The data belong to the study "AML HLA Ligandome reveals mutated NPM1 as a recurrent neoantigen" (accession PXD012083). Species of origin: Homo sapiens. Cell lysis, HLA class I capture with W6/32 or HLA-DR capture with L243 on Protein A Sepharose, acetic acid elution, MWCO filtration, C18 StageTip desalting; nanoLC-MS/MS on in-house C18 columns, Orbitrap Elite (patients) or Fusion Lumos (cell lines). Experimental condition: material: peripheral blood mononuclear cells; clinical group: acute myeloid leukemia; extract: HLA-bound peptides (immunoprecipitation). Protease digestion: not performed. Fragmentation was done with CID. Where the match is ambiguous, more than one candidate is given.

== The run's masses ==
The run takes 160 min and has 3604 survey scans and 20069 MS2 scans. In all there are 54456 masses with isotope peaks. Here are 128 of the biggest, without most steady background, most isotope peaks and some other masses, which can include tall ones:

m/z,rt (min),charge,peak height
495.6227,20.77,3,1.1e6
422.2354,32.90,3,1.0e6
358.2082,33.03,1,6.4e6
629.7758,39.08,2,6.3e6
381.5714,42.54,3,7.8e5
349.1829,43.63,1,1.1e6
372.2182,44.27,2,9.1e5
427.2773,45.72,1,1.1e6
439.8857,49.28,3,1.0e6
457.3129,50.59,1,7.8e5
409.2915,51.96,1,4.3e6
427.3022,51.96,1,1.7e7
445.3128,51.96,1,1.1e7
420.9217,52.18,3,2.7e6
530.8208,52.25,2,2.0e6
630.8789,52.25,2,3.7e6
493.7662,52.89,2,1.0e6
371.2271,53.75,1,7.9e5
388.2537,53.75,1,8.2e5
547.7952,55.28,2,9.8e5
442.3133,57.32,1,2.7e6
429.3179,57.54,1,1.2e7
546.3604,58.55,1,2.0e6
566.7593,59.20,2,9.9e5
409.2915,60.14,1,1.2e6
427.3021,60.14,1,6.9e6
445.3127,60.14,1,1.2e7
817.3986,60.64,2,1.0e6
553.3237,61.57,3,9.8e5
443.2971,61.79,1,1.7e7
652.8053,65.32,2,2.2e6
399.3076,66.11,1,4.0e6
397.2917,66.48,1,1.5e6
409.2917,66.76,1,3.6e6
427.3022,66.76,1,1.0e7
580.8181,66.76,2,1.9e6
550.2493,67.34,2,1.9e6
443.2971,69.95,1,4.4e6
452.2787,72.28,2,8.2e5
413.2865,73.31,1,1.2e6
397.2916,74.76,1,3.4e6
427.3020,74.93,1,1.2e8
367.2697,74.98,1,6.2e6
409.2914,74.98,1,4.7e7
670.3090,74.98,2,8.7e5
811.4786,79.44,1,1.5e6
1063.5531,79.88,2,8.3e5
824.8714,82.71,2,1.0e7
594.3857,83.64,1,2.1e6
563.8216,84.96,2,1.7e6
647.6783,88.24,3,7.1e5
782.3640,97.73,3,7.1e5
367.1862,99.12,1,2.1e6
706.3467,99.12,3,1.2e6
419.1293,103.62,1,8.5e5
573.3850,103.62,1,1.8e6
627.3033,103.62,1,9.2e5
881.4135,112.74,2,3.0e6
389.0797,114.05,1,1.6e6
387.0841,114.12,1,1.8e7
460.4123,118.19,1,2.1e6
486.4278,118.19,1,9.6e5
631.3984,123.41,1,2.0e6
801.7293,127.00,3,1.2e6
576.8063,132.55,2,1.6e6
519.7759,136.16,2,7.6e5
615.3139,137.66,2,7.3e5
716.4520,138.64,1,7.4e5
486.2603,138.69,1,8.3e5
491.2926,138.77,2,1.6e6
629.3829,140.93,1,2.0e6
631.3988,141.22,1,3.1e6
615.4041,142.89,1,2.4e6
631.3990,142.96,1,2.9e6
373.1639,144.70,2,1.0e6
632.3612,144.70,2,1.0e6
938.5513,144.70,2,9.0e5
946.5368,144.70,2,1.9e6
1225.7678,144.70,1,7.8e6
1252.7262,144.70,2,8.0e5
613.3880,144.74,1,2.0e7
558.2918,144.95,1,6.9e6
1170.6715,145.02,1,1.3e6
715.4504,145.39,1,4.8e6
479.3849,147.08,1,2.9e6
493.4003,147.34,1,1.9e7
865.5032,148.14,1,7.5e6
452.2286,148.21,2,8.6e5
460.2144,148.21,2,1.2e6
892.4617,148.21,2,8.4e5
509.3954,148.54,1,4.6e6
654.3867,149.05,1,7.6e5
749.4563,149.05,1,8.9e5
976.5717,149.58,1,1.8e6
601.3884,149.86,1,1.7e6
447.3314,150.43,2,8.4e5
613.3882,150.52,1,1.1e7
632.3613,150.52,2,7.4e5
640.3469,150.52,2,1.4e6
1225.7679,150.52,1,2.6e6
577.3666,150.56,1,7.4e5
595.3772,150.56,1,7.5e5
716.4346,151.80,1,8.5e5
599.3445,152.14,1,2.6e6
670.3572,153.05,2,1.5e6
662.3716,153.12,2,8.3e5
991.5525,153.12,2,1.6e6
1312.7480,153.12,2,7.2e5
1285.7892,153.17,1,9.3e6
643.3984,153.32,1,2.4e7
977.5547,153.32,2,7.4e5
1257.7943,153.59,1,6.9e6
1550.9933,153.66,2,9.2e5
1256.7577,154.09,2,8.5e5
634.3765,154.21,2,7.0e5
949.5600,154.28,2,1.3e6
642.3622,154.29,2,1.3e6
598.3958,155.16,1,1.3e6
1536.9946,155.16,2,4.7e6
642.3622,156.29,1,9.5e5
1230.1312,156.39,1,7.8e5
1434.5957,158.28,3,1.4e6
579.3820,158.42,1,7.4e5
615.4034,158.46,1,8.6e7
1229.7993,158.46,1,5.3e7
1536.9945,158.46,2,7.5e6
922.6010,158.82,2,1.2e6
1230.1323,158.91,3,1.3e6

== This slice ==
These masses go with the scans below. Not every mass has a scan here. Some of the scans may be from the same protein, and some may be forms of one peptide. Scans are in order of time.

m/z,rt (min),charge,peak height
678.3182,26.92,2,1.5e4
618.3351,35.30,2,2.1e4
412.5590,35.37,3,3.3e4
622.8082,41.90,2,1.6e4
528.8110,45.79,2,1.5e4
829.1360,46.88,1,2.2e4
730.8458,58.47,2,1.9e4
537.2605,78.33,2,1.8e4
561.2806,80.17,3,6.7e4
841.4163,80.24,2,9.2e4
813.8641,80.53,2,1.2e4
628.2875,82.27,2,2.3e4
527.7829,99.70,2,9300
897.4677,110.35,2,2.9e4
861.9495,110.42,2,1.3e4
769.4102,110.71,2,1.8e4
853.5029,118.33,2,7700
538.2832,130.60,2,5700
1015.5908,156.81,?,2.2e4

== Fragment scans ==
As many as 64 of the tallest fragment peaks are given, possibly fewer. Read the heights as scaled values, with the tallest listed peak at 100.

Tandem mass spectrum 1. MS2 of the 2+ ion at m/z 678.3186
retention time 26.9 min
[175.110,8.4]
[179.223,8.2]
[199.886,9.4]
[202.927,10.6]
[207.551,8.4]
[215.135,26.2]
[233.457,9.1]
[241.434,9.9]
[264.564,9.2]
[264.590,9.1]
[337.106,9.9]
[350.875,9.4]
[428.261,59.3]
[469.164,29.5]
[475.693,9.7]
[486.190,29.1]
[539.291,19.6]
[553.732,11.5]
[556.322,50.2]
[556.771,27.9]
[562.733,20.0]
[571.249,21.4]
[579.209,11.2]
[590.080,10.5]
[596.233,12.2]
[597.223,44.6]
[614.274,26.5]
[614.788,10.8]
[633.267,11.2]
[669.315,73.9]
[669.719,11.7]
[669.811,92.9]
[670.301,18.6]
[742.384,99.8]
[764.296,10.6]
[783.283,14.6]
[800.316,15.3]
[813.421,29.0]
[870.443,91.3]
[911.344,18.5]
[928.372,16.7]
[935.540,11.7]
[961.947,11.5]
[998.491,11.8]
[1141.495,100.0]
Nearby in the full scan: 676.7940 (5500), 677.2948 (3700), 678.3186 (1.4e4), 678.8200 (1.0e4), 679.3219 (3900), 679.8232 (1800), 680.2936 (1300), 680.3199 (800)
Possible sequences:
#1 GADNQGAGEQGRPV - very high, 99%
Source protein: Y-box-binding protein 1 (YBX1, P67809)
Labelled peaks: b12 at 1141.495, y7 at 742.384, precursor-NH3(2+) at 669.811, y9 at 870.443, precursor-H2O(2+) at 669.315, y4 at 428.261, y5 at 556.322, b7-NH3 at 597.223, b5-NH3 at 469.164, b5 at 486.190, y8 at 813.421, y11(2+) at 556.771, y2 at 215.135, b12(2+) at 571.249, b12-NH3(2+) at 562.733, y5-NH3 at 539.291, b10-NH3 at 911.344, b10 at 928.372, b9 at 800.316, b9-NH3 at 783.283, b7-H2O at 596.233, y10 at 998.491

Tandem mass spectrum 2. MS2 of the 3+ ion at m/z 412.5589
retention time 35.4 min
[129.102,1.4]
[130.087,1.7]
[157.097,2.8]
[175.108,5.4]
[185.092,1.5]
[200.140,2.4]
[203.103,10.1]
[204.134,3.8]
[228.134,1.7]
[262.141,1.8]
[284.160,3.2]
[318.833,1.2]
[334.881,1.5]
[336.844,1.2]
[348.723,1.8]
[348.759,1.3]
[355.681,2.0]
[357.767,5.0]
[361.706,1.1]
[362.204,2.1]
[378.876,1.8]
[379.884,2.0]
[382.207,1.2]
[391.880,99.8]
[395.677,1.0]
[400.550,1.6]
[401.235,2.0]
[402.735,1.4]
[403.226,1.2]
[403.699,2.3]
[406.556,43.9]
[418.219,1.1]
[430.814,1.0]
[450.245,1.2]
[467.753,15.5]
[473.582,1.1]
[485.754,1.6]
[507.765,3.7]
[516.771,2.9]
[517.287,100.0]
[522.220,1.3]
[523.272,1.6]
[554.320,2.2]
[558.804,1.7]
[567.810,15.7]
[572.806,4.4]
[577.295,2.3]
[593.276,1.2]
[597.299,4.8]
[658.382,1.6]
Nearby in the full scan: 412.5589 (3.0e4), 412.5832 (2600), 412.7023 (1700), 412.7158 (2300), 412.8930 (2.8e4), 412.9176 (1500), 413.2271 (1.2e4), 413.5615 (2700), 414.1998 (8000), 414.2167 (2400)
Possible sequences:
#1 TTVVNPKYEGK - very high, 99%
Source protein: Integrin beta-1 (ITGB1, P05556)
Labelled peaks: y9(2+) at 517.287, precursor-H2O(3+) at 406.556, y10(2+) at 567.810, y8(2+) at 467.753, b2 at 203.103, a2 at 175.108, y2 at 204.134, b9-H2O(2+) at 507.765, b3-H2O at 284.160, b9(2+) at 516.771, b7-NH3(2+) at 362.204, b4 at 401.235, y10(3+) at 378.876, y1-NH3 at 130.087, y10-H2O(2+) at 558.804, b2-H2O at 185.092, y1-H2O at 129.102, y7(2+) at 418.219

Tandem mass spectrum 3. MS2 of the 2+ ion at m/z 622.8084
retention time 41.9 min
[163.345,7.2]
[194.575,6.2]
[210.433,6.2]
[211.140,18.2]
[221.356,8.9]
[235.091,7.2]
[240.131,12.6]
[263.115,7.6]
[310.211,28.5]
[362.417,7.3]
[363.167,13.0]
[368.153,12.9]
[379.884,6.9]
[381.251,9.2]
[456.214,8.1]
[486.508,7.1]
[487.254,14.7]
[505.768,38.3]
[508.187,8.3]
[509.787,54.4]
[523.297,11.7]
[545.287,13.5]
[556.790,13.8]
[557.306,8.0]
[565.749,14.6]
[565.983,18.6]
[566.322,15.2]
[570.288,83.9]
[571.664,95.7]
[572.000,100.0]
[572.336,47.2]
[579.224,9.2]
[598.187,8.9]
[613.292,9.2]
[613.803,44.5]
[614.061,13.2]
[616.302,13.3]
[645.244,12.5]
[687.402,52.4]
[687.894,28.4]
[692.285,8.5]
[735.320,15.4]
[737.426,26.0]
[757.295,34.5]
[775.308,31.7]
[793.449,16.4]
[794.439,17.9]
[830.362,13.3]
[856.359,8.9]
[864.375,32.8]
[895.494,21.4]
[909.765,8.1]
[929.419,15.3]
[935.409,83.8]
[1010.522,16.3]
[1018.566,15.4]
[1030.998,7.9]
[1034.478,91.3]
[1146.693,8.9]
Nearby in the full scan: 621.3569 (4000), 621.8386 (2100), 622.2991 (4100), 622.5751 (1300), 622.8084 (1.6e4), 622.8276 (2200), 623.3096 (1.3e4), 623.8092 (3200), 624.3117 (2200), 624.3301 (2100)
Possible sequences:
#1 PLVAERAGTDES - very high, 99%
Source protein: Platelet glycoprotein Ib beta chain (GP1BB, P13224)
Labelled peaks: y10 at 1034.478, b11(2+) at 570.288, y9 at 935.409, precursor-H2O(2+) at 613.803, b10(2+) at 505.768, y8 at 864.375, b3 at 310.211, b7 at 737.426, b9 at 895.494, b2 at 211.140, b8 at 794.439, b10 at 1010.522, y7 at 735.320, b4 at 381.251, y6 at 579.224, y5 at 508.187, y2 at 235.091

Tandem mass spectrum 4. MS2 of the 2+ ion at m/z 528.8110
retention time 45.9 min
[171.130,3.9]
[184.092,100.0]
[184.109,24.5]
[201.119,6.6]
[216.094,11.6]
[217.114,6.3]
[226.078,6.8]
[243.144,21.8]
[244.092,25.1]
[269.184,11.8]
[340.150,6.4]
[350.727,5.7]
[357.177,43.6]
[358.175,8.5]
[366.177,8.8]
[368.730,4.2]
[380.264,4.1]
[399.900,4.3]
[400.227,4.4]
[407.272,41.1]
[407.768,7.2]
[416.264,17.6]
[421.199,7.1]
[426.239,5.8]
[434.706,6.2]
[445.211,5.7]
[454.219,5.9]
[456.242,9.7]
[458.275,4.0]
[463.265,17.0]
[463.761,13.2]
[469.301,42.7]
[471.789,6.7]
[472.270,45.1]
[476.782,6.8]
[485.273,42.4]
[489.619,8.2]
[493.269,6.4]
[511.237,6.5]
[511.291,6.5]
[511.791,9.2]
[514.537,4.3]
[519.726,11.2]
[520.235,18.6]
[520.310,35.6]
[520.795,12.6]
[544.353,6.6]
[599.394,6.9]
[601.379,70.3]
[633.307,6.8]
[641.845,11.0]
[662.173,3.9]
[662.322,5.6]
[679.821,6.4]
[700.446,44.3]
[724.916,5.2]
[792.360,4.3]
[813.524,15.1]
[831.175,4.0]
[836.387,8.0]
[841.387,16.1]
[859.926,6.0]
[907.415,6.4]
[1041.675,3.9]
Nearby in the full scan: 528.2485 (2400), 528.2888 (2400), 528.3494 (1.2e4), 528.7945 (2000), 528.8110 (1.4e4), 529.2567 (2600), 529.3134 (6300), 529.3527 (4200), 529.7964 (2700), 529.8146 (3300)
Possible sequences:
#1 NELVGKQRI - very high, 99%
Source protein: Integrin beta-1 (ITGB1, P05556)
Labelled peaks: y5 at 601.379, y6 at 700.446, b3 at 357.177, y7(2+) at 407.272, b2 at 244.092, y3 at 416.264, b8(2+) at 463.265, y7 at 813.524, b4 at 456.242, b2-H2O at 226.078, y8(2+) at 471.789, y4 at 544.353, b3-NH3 at 340.150, y6(2+) at 350.727

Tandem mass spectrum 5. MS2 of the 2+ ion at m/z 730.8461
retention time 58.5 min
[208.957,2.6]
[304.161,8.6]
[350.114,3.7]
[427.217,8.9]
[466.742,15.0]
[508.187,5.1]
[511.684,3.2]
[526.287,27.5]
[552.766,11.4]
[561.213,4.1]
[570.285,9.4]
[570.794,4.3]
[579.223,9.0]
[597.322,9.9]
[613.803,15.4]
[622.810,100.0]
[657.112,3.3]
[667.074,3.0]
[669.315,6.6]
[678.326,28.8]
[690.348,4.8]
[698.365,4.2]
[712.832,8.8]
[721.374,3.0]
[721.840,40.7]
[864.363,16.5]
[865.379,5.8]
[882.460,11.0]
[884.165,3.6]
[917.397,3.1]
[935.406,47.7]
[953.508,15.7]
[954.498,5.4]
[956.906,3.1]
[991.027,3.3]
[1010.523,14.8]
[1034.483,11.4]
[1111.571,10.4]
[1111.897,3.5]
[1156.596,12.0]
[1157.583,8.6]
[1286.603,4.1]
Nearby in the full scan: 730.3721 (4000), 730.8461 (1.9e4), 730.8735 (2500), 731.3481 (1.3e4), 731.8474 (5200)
Against scan 3, the neutral mass is about 216.08 Da heavier. The peaks in common include that scan's y5, y6, y8, y9 and y10. Moved by the same mass: that scan's b2 to 427.217 (b4 here), b3 to 526.287 (b5 here), b4 to 597.322 (b6 here), b7 to 953.508 (b9 here), b8 to 1010.523 (b10 here).
Possible sequences:
#1 TDPLVAERAGTDES - very high, 99%
Source protein: Platelet glycoprotein Ib beta chain (GP1BB, P13224)
Labelled peaks: y12(2+) at 622.810, y9 at 935.406, precursor-H2O(2+) at 721.840, b13(2+) at 678.326, b5 at 526.287, y8 at 864.363, b9 at 953.508, b12(2+) at 613.803, b10 at 1010.523, y10 at 1034.483, b8 at 882.460, b11 at 1111.571, b6 at 597.322, y6 at 579.223, b4 at 427.217, b13-H2O(2+) at 669.315, y5 at 508.187, y6-H2O at 561.213, y3 at 350.114, y9-H2O at 917.397

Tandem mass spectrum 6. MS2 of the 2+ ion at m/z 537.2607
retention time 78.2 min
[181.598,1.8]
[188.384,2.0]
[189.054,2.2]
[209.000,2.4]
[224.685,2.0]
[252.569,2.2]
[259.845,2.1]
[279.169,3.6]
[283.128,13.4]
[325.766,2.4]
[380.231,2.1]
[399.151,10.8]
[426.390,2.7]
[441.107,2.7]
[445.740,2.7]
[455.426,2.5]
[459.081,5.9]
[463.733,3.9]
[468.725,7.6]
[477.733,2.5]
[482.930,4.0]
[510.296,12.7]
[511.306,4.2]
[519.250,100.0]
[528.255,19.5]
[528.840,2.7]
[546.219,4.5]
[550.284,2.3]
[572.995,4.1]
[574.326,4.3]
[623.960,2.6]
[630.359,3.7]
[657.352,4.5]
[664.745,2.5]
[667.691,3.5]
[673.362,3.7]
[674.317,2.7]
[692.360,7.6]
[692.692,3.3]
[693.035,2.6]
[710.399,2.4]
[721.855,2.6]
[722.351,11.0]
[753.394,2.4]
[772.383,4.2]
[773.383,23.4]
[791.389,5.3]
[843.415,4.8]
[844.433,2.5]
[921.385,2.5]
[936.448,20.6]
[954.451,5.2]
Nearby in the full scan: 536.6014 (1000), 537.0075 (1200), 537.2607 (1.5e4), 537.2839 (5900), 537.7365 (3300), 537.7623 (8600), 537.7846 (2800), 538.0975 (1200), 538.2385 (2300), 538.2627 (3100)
Possible sequences:
#1 ETADFKVYT - very high, 99%
Source protein: Filamin-A (FLNA, P21333)
Labelled peaks: b7-H2O at 773.383, b8-H2O at 936.448, precursor-H2O(2+) at 528.255, y2 at 283.128, y4 at 510.296, b4-H2O at 399.151, b8-H2O(2+) at 468.725, b7 at 791.389, b8 at 954.451, y7 at 843.415, b5-H2O at 546.219, y5 at 657.352, y6 at 772.383, y8-H2O(2+) at 463.733, b6-H2O at 674.317, b8(2+) at 477.733

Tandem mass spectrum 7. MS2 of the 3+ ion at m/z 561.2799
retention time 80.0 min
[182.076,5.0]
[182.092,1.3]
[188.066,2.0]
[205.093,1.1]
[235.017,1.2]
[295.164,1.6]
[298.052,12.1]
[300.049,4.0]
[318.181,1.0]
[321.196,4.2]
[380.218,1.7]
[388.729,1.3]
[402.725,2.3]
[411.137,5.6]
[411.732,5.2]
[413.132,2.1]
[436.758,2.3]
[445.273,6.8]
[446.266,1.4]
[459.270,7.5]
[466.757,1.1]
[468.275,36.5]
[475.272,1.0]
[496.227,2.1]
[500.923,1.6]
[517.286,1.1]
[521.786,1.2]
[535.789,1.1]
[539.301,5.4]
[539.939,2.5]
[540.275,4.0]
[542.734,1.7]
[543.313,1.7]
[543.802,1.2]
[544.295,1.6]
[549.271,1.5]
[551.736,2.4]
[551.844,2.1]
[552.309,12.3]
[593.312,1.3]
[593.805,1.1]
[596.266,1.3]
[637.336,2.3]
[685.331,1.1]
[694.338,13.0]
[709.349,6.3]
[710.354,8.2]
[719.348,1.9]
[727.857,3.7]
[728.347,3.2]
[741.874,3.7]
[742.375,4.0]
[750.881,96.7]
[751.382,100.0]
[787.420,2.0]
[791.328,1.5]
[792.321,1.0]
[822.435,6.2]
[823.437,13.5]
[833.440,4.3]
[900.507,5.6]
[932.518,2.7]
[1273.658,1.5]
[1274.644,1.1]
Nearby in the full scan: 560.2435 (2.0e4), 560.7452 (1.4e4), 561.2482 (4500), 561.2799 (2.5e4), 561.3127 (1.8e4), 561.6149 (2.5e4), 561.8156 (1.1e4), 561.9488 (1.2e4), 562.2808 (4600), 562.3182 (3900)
Possible sequences:
#1 NLAKGKEESLDSDLY - high, 90%
Source protein: Platelet basic protein (PPBP, P02775)
Labelled peaks: b14(2+) 13C at 751.382, b14(2+) at 750.881, b13(2+) at 694.338, b14-NH3(2+) at 742.375, y13(2+) at 727.857, b14-H2O(2+) at 741.874, y13-NH3(2+) at 719.348, y2 at 295.164, b11(2+) at 593.312, b13-H2O(2+) at 685.331, b10(2+) at 535.789

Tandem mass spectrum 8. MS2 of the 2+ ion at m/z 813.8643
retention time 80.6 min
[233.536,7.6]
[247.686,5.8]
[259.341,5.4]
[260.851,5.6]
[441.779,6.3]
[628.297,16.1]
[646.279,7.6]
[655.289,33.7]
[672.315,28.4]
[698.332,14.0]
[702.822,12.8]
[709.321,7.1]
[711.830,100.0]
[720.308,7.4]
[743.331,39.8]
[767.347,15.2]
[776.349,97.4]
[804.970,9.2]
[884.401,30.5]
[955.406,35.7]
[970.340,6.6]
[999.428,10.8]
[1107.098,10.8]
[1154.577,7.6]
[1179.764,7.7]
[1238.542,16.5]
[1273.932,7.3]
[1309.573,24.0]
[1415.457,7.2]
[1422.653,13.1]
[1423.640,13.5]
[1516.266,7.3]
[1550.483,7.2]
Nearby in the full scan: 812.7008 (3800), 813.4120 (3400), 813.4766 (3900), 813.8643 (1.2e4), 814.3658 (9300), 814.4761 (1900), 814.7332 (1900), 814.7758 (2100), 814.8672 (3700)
Possible sequences:
#1 GDRLGEDPDPDAAIEG - high, 90%
Source protein: Prothrombin (F2, P00735, Bos taurus), a common contaminant
Labelled peaks: b14(2+) at 711.830, b15(2+) at 776.349, b7 at 743.331, b9 at 955.406, b13(2+) at 655.289, y9 at 884.401, y7 at 672.315, b13 at 1309.573, b12 at 1238.542, b6 at 628.297, b15-H2O(2+) at 767.347, b14 at 1422.653, b14-H2O(2+) at 702.822, y10 at 999.428, b13-H2O(2+) at 646.279

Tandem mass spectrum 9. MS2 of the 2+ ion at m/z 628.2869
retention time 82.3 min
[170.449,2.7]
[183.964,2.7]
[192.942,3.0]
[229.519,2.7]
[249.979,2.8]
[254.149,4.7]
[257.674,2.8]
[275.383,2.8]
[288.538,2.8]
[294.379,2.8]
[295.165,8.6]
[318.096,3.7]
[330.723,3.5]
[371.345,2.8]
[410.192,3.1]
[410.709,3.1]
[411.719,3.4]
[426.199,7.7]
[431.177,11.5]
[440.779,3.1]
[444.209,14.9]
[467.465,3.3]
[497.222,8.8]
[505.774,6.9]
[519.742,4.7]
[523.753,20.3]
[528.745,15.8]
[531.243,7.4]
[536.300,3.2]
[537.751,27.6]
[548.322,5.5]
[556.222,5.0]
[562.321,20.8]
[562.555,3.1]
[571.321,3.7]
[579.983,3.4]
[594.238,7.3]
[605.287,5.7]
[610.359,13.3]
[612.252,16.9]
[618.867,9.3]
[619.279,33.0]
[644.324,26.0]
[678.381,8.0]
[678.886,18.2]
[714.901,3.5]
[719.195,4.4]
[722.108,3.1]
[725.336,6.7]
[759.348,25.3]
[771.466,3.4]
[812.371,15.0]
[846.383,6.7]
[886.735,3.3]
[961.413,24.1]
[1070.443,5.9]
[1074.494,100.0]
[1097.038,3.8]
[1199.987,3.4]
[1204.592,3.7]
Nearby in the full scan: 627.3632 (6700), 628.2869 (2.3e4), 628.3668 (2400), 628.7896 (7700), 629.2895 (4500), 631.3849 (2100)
Possible sequences:
#1 GKEESLDSDLY - very high, 99%
Source protein: Platelet basic protein (PPBP, P02775)
Labelled peaks: b10 at 1074.494, precursor-H2O(2+) at 619.279, b10(2+) at 537.751, b6 at 644.324, b7 at 759.348, b9 at 961.413, y5 at 612.252, b10-H2O(2+) at 528.745, y7 at 812.371, b4 at 444.209, internal LDSD at 431.177, y4 at 497.222, y2 at 295.165, b4-H2O at 426.199, b5 at 531.243, y5-H2O at 594.238, y6 at 725.336, b8 at 846.383, y9 at 1070.443, internal DSD at 318.096, y3 at 410.192

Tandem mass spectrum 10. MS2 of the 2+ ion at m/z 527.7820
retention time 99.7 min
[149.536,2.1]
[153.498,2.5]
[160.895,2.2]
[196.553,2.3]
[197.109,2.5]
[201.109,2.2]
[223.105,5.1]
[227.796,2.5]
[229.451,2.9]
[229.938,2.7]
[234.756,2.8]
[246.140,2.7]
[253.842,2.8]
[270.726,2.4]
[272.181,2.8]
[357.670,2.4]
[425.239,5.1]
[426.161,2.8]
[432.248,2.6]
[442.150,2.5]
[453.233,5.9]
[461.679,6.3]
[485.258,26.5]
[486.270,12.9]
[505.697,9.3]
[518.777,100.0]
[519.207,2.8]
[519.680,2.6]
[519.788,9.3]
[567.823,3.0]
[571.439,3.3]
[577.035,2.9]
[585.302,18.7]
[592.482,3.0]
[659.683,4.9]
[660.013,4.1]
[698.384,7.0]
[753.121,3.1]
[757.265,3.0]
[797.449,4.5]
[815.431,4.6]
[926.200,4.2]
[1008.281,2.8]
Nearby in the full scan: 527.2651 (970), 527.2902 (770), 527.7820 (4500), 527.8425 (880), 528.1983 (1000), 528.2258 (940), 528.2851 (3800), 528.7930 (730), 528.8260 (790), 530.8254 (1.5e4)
Possible sequences:
#1 QEVIKAYGF - high, 85%
#2 another sequence or form - very low, 15%
Source protein: Protein C10 (C12orf57, Q99622)
Labelled peaks: precursor-H2O(2+) at 518.777, y5 at 585.302, y6 at 698.384, b4-NH3 at 453.233, y2 at 223.105, b7-NH3 at 815.431, y7 at 797.449

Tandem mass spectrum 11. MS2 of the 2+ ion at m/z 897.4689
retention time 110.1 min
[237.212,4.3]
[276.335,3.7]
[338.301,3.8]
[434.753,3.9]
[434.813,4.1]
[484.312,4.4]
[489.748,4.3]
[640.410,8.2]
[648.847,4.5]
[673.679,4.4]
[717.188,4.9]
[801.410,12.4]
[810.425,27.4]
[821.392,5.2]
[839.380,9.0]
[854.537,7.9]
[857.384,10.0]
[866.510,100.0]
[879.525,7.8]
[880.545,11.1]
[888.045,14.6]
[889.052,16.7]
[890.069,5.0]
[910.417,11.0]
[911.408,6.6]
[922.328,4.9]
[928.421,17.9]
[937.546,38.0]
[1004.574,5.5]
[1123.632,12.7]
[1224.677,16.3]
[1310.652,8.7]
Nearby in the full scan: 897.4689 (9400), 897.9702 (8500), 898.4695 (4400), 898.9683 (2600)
Possible sequences:
#1 AQGGQQTWAPERPLVGV - high, 90%
Source protein: Filamin-A (FLNA, P21333)
Labelled peaks: y8 at 866.510, y9 at 937.546, b15(2+) at 810.425, b9 at 928.421, y11 at 1224.677, y10 at 1123.632, b15-H2O(2+) at 801.410, b9-H2O at 910.417, b8 at 857.384, b8-H2O at 839.380, y6 at 640.410, b9-NH3 at 911.408, y5 at 484.312

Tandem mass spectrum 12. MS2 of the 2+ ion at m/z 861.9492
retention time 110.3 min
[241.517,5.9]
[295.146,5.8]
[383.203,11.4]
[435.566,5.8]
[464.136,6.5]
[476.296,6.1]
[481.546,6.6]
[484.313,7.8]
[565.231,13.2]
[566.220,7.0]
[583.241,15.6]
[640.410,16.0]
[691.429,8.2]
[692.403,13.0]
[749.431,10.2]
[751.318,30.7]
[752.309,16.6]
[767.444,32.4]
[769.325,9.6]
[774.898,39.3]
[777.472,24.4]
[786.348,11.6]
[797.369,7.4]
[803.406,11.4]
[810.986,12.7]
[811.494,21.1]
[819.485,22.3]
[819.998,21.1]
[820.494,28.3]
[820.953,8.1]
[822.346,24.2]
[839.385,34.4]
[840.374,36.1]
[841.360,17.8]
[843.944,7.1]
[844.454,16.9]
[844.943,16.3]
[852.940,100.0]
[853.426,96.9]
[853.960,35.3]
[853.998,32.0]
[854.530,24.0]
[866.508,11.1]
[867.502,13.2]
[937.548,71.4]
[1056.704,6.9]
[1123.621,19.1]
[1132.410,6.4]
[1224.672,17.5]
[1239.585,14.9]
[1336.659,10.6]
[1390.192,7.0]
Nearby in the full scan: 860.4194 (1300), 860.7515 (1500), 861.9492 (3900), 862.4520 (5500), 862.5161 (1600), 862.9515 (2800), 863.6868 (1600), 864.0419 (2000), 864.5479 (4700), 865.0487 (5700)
Against scan 11, this peptide measures about 71.04 Da lighter. Shared peaks include that scan's y5, y6, y8, y9, y10 and y11. Shifted by that mass, divided by the ion's charge: scan 11's b8 to 786.348 (b7 here), b15(2+) to 774.898 (b14(2+) here).
Possible sequences:
#1 QGGQQTWAPERPLVGV - very high, 99%
Source protein: Filamin-A (FLNA, P21333)
Labelled peaks: precursor-H2O(2+) at 852.940, precursor-NH3(2+) at 853.426, y9 at 937.548, b14(2+) at 774.898, b8-NH3 at 840.374, b8-H2O at 839.385, y10 at 1123.621, y11 at 1224.672, y6 at 640.410, b6-NH3 at 583.241, b11 at 1239.585, internal PERPLV at 692.403, b7 at 786.348, b15(2+) at 803.406, internal PER at 383.203, y8 at 866.508, b12 at 1336.659, b7-NH3 at 769.325, y5 at 484.313

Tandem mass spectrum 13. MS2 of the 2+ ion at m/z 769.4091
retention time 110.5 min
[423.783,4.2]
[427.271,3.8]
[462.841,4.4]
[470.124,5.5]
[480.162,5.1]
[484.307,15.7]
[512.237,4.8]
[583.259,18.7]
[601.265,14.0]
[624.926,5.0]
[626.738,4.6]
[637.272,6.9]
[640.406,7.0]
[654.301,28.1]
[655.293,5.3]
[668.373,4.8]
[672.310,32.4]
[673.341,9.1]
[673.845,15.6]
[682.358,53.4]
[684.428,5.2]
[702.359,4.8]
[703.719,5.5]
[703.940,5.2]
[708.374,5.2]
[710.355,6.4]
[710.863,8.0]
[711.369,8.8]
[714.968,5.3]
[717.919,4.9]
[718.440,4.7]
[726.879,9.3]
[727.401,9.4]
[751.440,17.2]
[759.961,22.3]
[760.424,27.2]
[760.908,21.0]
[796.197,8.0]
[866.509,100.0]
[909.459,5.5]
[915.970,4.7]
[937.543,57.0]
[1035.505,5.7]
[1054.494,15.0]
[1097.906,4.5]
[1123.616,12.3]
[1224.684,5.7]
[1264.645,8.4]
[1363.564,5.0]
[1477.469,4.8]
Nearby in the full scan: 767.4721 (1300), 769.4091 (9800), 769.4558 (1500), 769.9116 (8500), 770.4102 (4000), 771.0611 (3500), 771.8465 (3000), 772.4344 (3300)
Compared with scan 12, the neutral mass is about 185.08 Da lighter. The peaks in common include scan 12's y5, y6, y8, y9, y10 and y11. Moved by the same mass, divided by the ion's charge: that scan's b7 to 601.265 (b5 here), b11 to 1054.494 (b9 here), b14(2+) to 682.358 (b12(2+) here), b15(2+) to 710.863 (b13(2+) here).
Possible sequences:
#1 GQQTWAPERPLVGV - very high, 99%
Source protein: Filamin-A (FLNA, P21333)
Labelled peaks: y8 at 866.509, y9 at 937.543, b12(2+) at 682.358, b6 at 672.310, b6-H2O at 654.301, precursor-NH3(2+) at 760.908, b5-H2O at 583.259, y7-H2O at 751.440, y5 at 484.307, b12-NH3(2+) at 673.845, b9 at 1054.494, b5 at 601.265, y10 at 1123.616, b12-H2O(2+) at 673.341, b13(2+) 13C at 711.369, b11 at 1264.645, b13(2+) at 710.863, y6 at 640.406, y11 at 1224.684, b6-NH3 at 655.293, b13-NH3(2+) at 702.359

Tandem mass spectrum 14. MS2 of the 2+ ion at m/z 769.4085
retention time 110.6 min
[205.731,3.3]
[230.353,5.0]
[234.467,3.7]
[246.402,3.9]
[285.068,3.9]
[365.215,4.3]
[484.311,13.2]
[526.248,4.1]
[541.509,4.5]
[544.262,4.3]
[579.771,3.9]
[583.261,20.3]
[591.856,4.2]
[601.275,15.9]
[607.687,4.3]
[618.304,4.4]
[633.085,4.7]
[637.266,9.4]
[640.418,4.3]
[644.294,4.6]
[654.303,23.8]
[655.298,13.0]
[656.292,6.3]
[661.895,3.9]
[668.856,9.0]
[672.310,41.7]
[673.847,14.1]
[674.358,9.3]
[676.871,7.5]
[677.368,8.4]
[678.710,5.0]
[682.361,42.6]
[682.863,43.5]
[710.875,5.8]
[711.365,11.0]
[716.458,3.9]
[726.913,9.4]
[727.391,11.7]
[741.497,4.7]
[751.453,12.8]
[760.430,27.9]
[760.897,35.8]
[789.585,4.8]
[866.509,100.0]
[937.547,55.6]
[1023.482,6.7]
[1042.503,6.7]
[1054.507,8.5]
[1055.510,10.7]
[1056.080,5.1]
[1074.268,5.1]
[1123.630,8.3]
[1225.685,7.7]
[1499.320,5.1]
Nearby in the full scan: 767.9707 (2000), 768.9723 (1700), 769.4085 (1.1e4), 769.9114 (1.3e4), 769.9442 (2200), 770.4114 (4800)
Same precursor as scan 13 and at about the same time. Shared peaks include that scan's b9, b12(2+), b13(2+), y5, y6, y8, y9 and y10.
Possible sequences:
#1 GQQTWAPERPLVGV - very high, 99%
Source protein: Filamin-A (FLNA, P21333)
Labelled peaks: y8 at 866.509, y9 at 937.547, b12(2+) 13C at 682.863, b12(2+) at 682.361, b6 at 672.310, precursor-NH3(2+) at 760.897, b6-H2O at 654.303, b5-H2O at 583.261, b5 at 601.275, b12-NH3(2+) at 673.847, y5 at 484.311, y7-H2O at 751.453, b9 13C at 1055.510, b9 at 1054.507, y12(2+) 13C at 677.368, y10 at 1123.630, y12(2+) at 676.871, b13(2+) at 710.875, y6 at 640.418

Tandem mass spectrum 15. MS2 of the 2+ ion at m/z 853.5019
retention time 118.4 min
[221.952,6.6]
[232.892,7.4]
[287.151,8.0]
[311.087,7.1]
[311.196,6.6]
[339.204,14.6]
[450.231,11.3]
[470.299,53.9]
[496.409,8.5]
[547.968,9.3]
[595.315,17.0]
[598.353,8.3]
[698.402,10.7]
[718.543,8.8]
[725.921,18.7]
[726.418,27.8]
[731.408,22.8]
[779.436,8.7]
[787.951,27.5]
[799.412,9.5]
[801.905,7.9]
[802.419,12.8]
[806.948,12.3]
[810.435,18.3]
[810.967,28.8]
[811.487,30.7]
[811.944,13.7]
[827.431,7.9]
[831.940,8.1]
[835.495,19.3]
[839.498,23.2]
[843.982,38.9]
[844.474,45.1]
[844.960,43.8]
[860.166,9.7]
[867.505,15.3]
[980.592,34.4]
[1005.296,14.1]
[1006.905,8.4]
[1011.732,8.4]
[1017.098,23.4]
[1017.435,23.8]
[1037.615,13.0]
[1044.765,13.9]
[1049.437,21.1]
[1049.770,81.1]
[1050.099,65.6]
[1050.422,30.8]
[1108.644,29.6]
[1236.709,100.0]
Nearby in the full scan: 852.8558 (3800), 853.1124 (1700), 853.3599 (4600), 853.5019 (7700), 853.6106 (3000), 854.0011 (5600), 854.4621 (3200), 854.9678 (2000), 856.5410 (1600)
Possible sequences:
#1 AALGQKQGILGAQPQLI - very high, 99%
Source protein: Cell cycle and apoptosis regulator protein 2 (CCAR2, Q8N163)
Labelled peaks: b13 at 1236.709, y4 at 470.299, b10 at 980.592, b12 at 1108.644, y7 at 726.418, b16(2+) at 787.951, y8 at 839.498, b15(2+) at 731.408, y14(2+) at 725.921, b9 at 867.505, internal PQL at 339.204, b11 at 1037.615, b16-NH3(2+) at 779.436, y5 at 598.353

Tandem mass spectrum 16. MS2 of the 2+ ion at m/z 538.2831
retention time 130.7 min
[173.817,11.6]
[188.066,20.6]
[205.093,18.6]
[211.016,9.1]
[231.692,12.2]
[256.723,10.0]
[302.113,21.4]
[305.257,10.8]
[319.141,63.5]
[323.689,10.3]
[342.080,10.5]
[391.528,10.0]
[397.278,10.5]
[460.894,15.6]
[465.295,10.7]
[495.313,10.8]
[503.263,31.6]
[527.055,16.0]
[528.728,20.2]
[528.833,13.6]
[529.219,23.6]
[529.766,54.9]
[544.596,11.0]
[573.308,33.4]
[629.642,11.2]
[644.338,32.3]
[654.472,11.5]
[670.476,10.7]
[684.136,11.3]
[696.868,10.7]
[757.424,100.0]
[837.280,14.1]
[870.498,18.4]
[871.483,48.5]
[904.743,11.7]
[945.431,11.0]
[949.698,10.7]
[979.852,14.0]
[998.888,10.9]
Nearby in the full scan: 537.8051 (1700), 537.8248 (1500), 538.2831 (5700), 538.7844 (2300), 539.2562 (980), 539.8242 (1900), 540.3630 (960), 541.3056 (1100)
Possible sequences:
#1 KICDIAINW - very high, 98%
Source protein: Histone deacetylase 3 (HDAC3, O15379)
Labelled peaks: b7 at 757.424, y2 at 319.141, precursor-NH3(2+) at 529.766, b8 at 871.483, b5 at 573.308, b6 at 644.338, y4 at 503.263, y2-NH3 at 302.113, y1 at 205.093

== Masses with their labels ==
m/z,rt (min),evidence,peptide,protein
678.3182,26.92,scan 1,GADNQGAGEQGRPV,YBX1
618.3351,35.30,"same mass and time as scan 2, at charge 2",TTVVNPKYEGK,ITGB1
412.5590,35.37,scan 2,TTVVNPKYEGK,ITGB1
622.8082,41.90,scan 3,PLVAERAGTDES,GP1BB
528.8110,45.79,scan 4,NELVGKQRI,ITGB1
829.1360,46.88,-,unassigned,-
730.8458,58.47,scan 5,TDPLVAERAGTDES,GP1BB
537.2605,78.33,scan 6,ETADFKVYT,FLNA
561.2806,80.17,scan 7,NLAKGKEESLDSDLY,PPBP
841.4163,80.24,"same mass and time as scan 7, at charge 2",NLAKGKEESLDSDLY,PPBP
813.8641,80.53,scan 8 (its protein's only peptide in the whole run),GDRLGEDPDPDAAIEG,"F2 of Bos taurus, a contaminant (rests on one peptide)"
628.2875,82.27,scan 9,GKEESLDSDLY,PPBP
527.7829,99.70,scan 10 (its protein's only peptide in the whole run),QEVIKAYGF,C12orf57 (rests on one peptide)
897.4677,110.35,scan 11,AQGGQQTWAPERPLVGV,FLNA
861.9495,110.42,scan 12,QGGQQTWAPERPLVGV,FLNA
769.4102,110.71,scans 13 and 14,GQQTWAPERPLVGV,FLNA
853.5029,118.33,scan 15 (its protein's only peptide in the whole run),AALGQKQGILGAQPQLI,CCAR2 (rests on one peptide)
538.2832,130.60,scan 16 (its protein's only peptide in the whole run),KICDIAINW,HDAC3 (rests on one peptide)
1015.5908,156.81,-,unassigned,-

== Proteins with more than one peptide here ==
- Scans 2 and 4: 2 peptides of Integrin beta-1 (ITGB1, P05556). These scans cover residues 233-241 and 788-798 of its 798 residues.
- Scans 3 and 5: 2 peptides of Platelet glycoprotein Ib beta chain (GP1BB, P13224). These scans cover residues 193-206 of its 206 residues.
- Scans 6, 11, 12, 13 and 14: 4 peptides of Filamin-A (FLNA, P21333). These scans cover residues 499-507 and 1764-1780 of its 2647 residues.
- Scans 7 and 9: 2 peptides of Platelet basic protein (PPBP, P02775). These scans cover residues 44-58 of its 128 residues.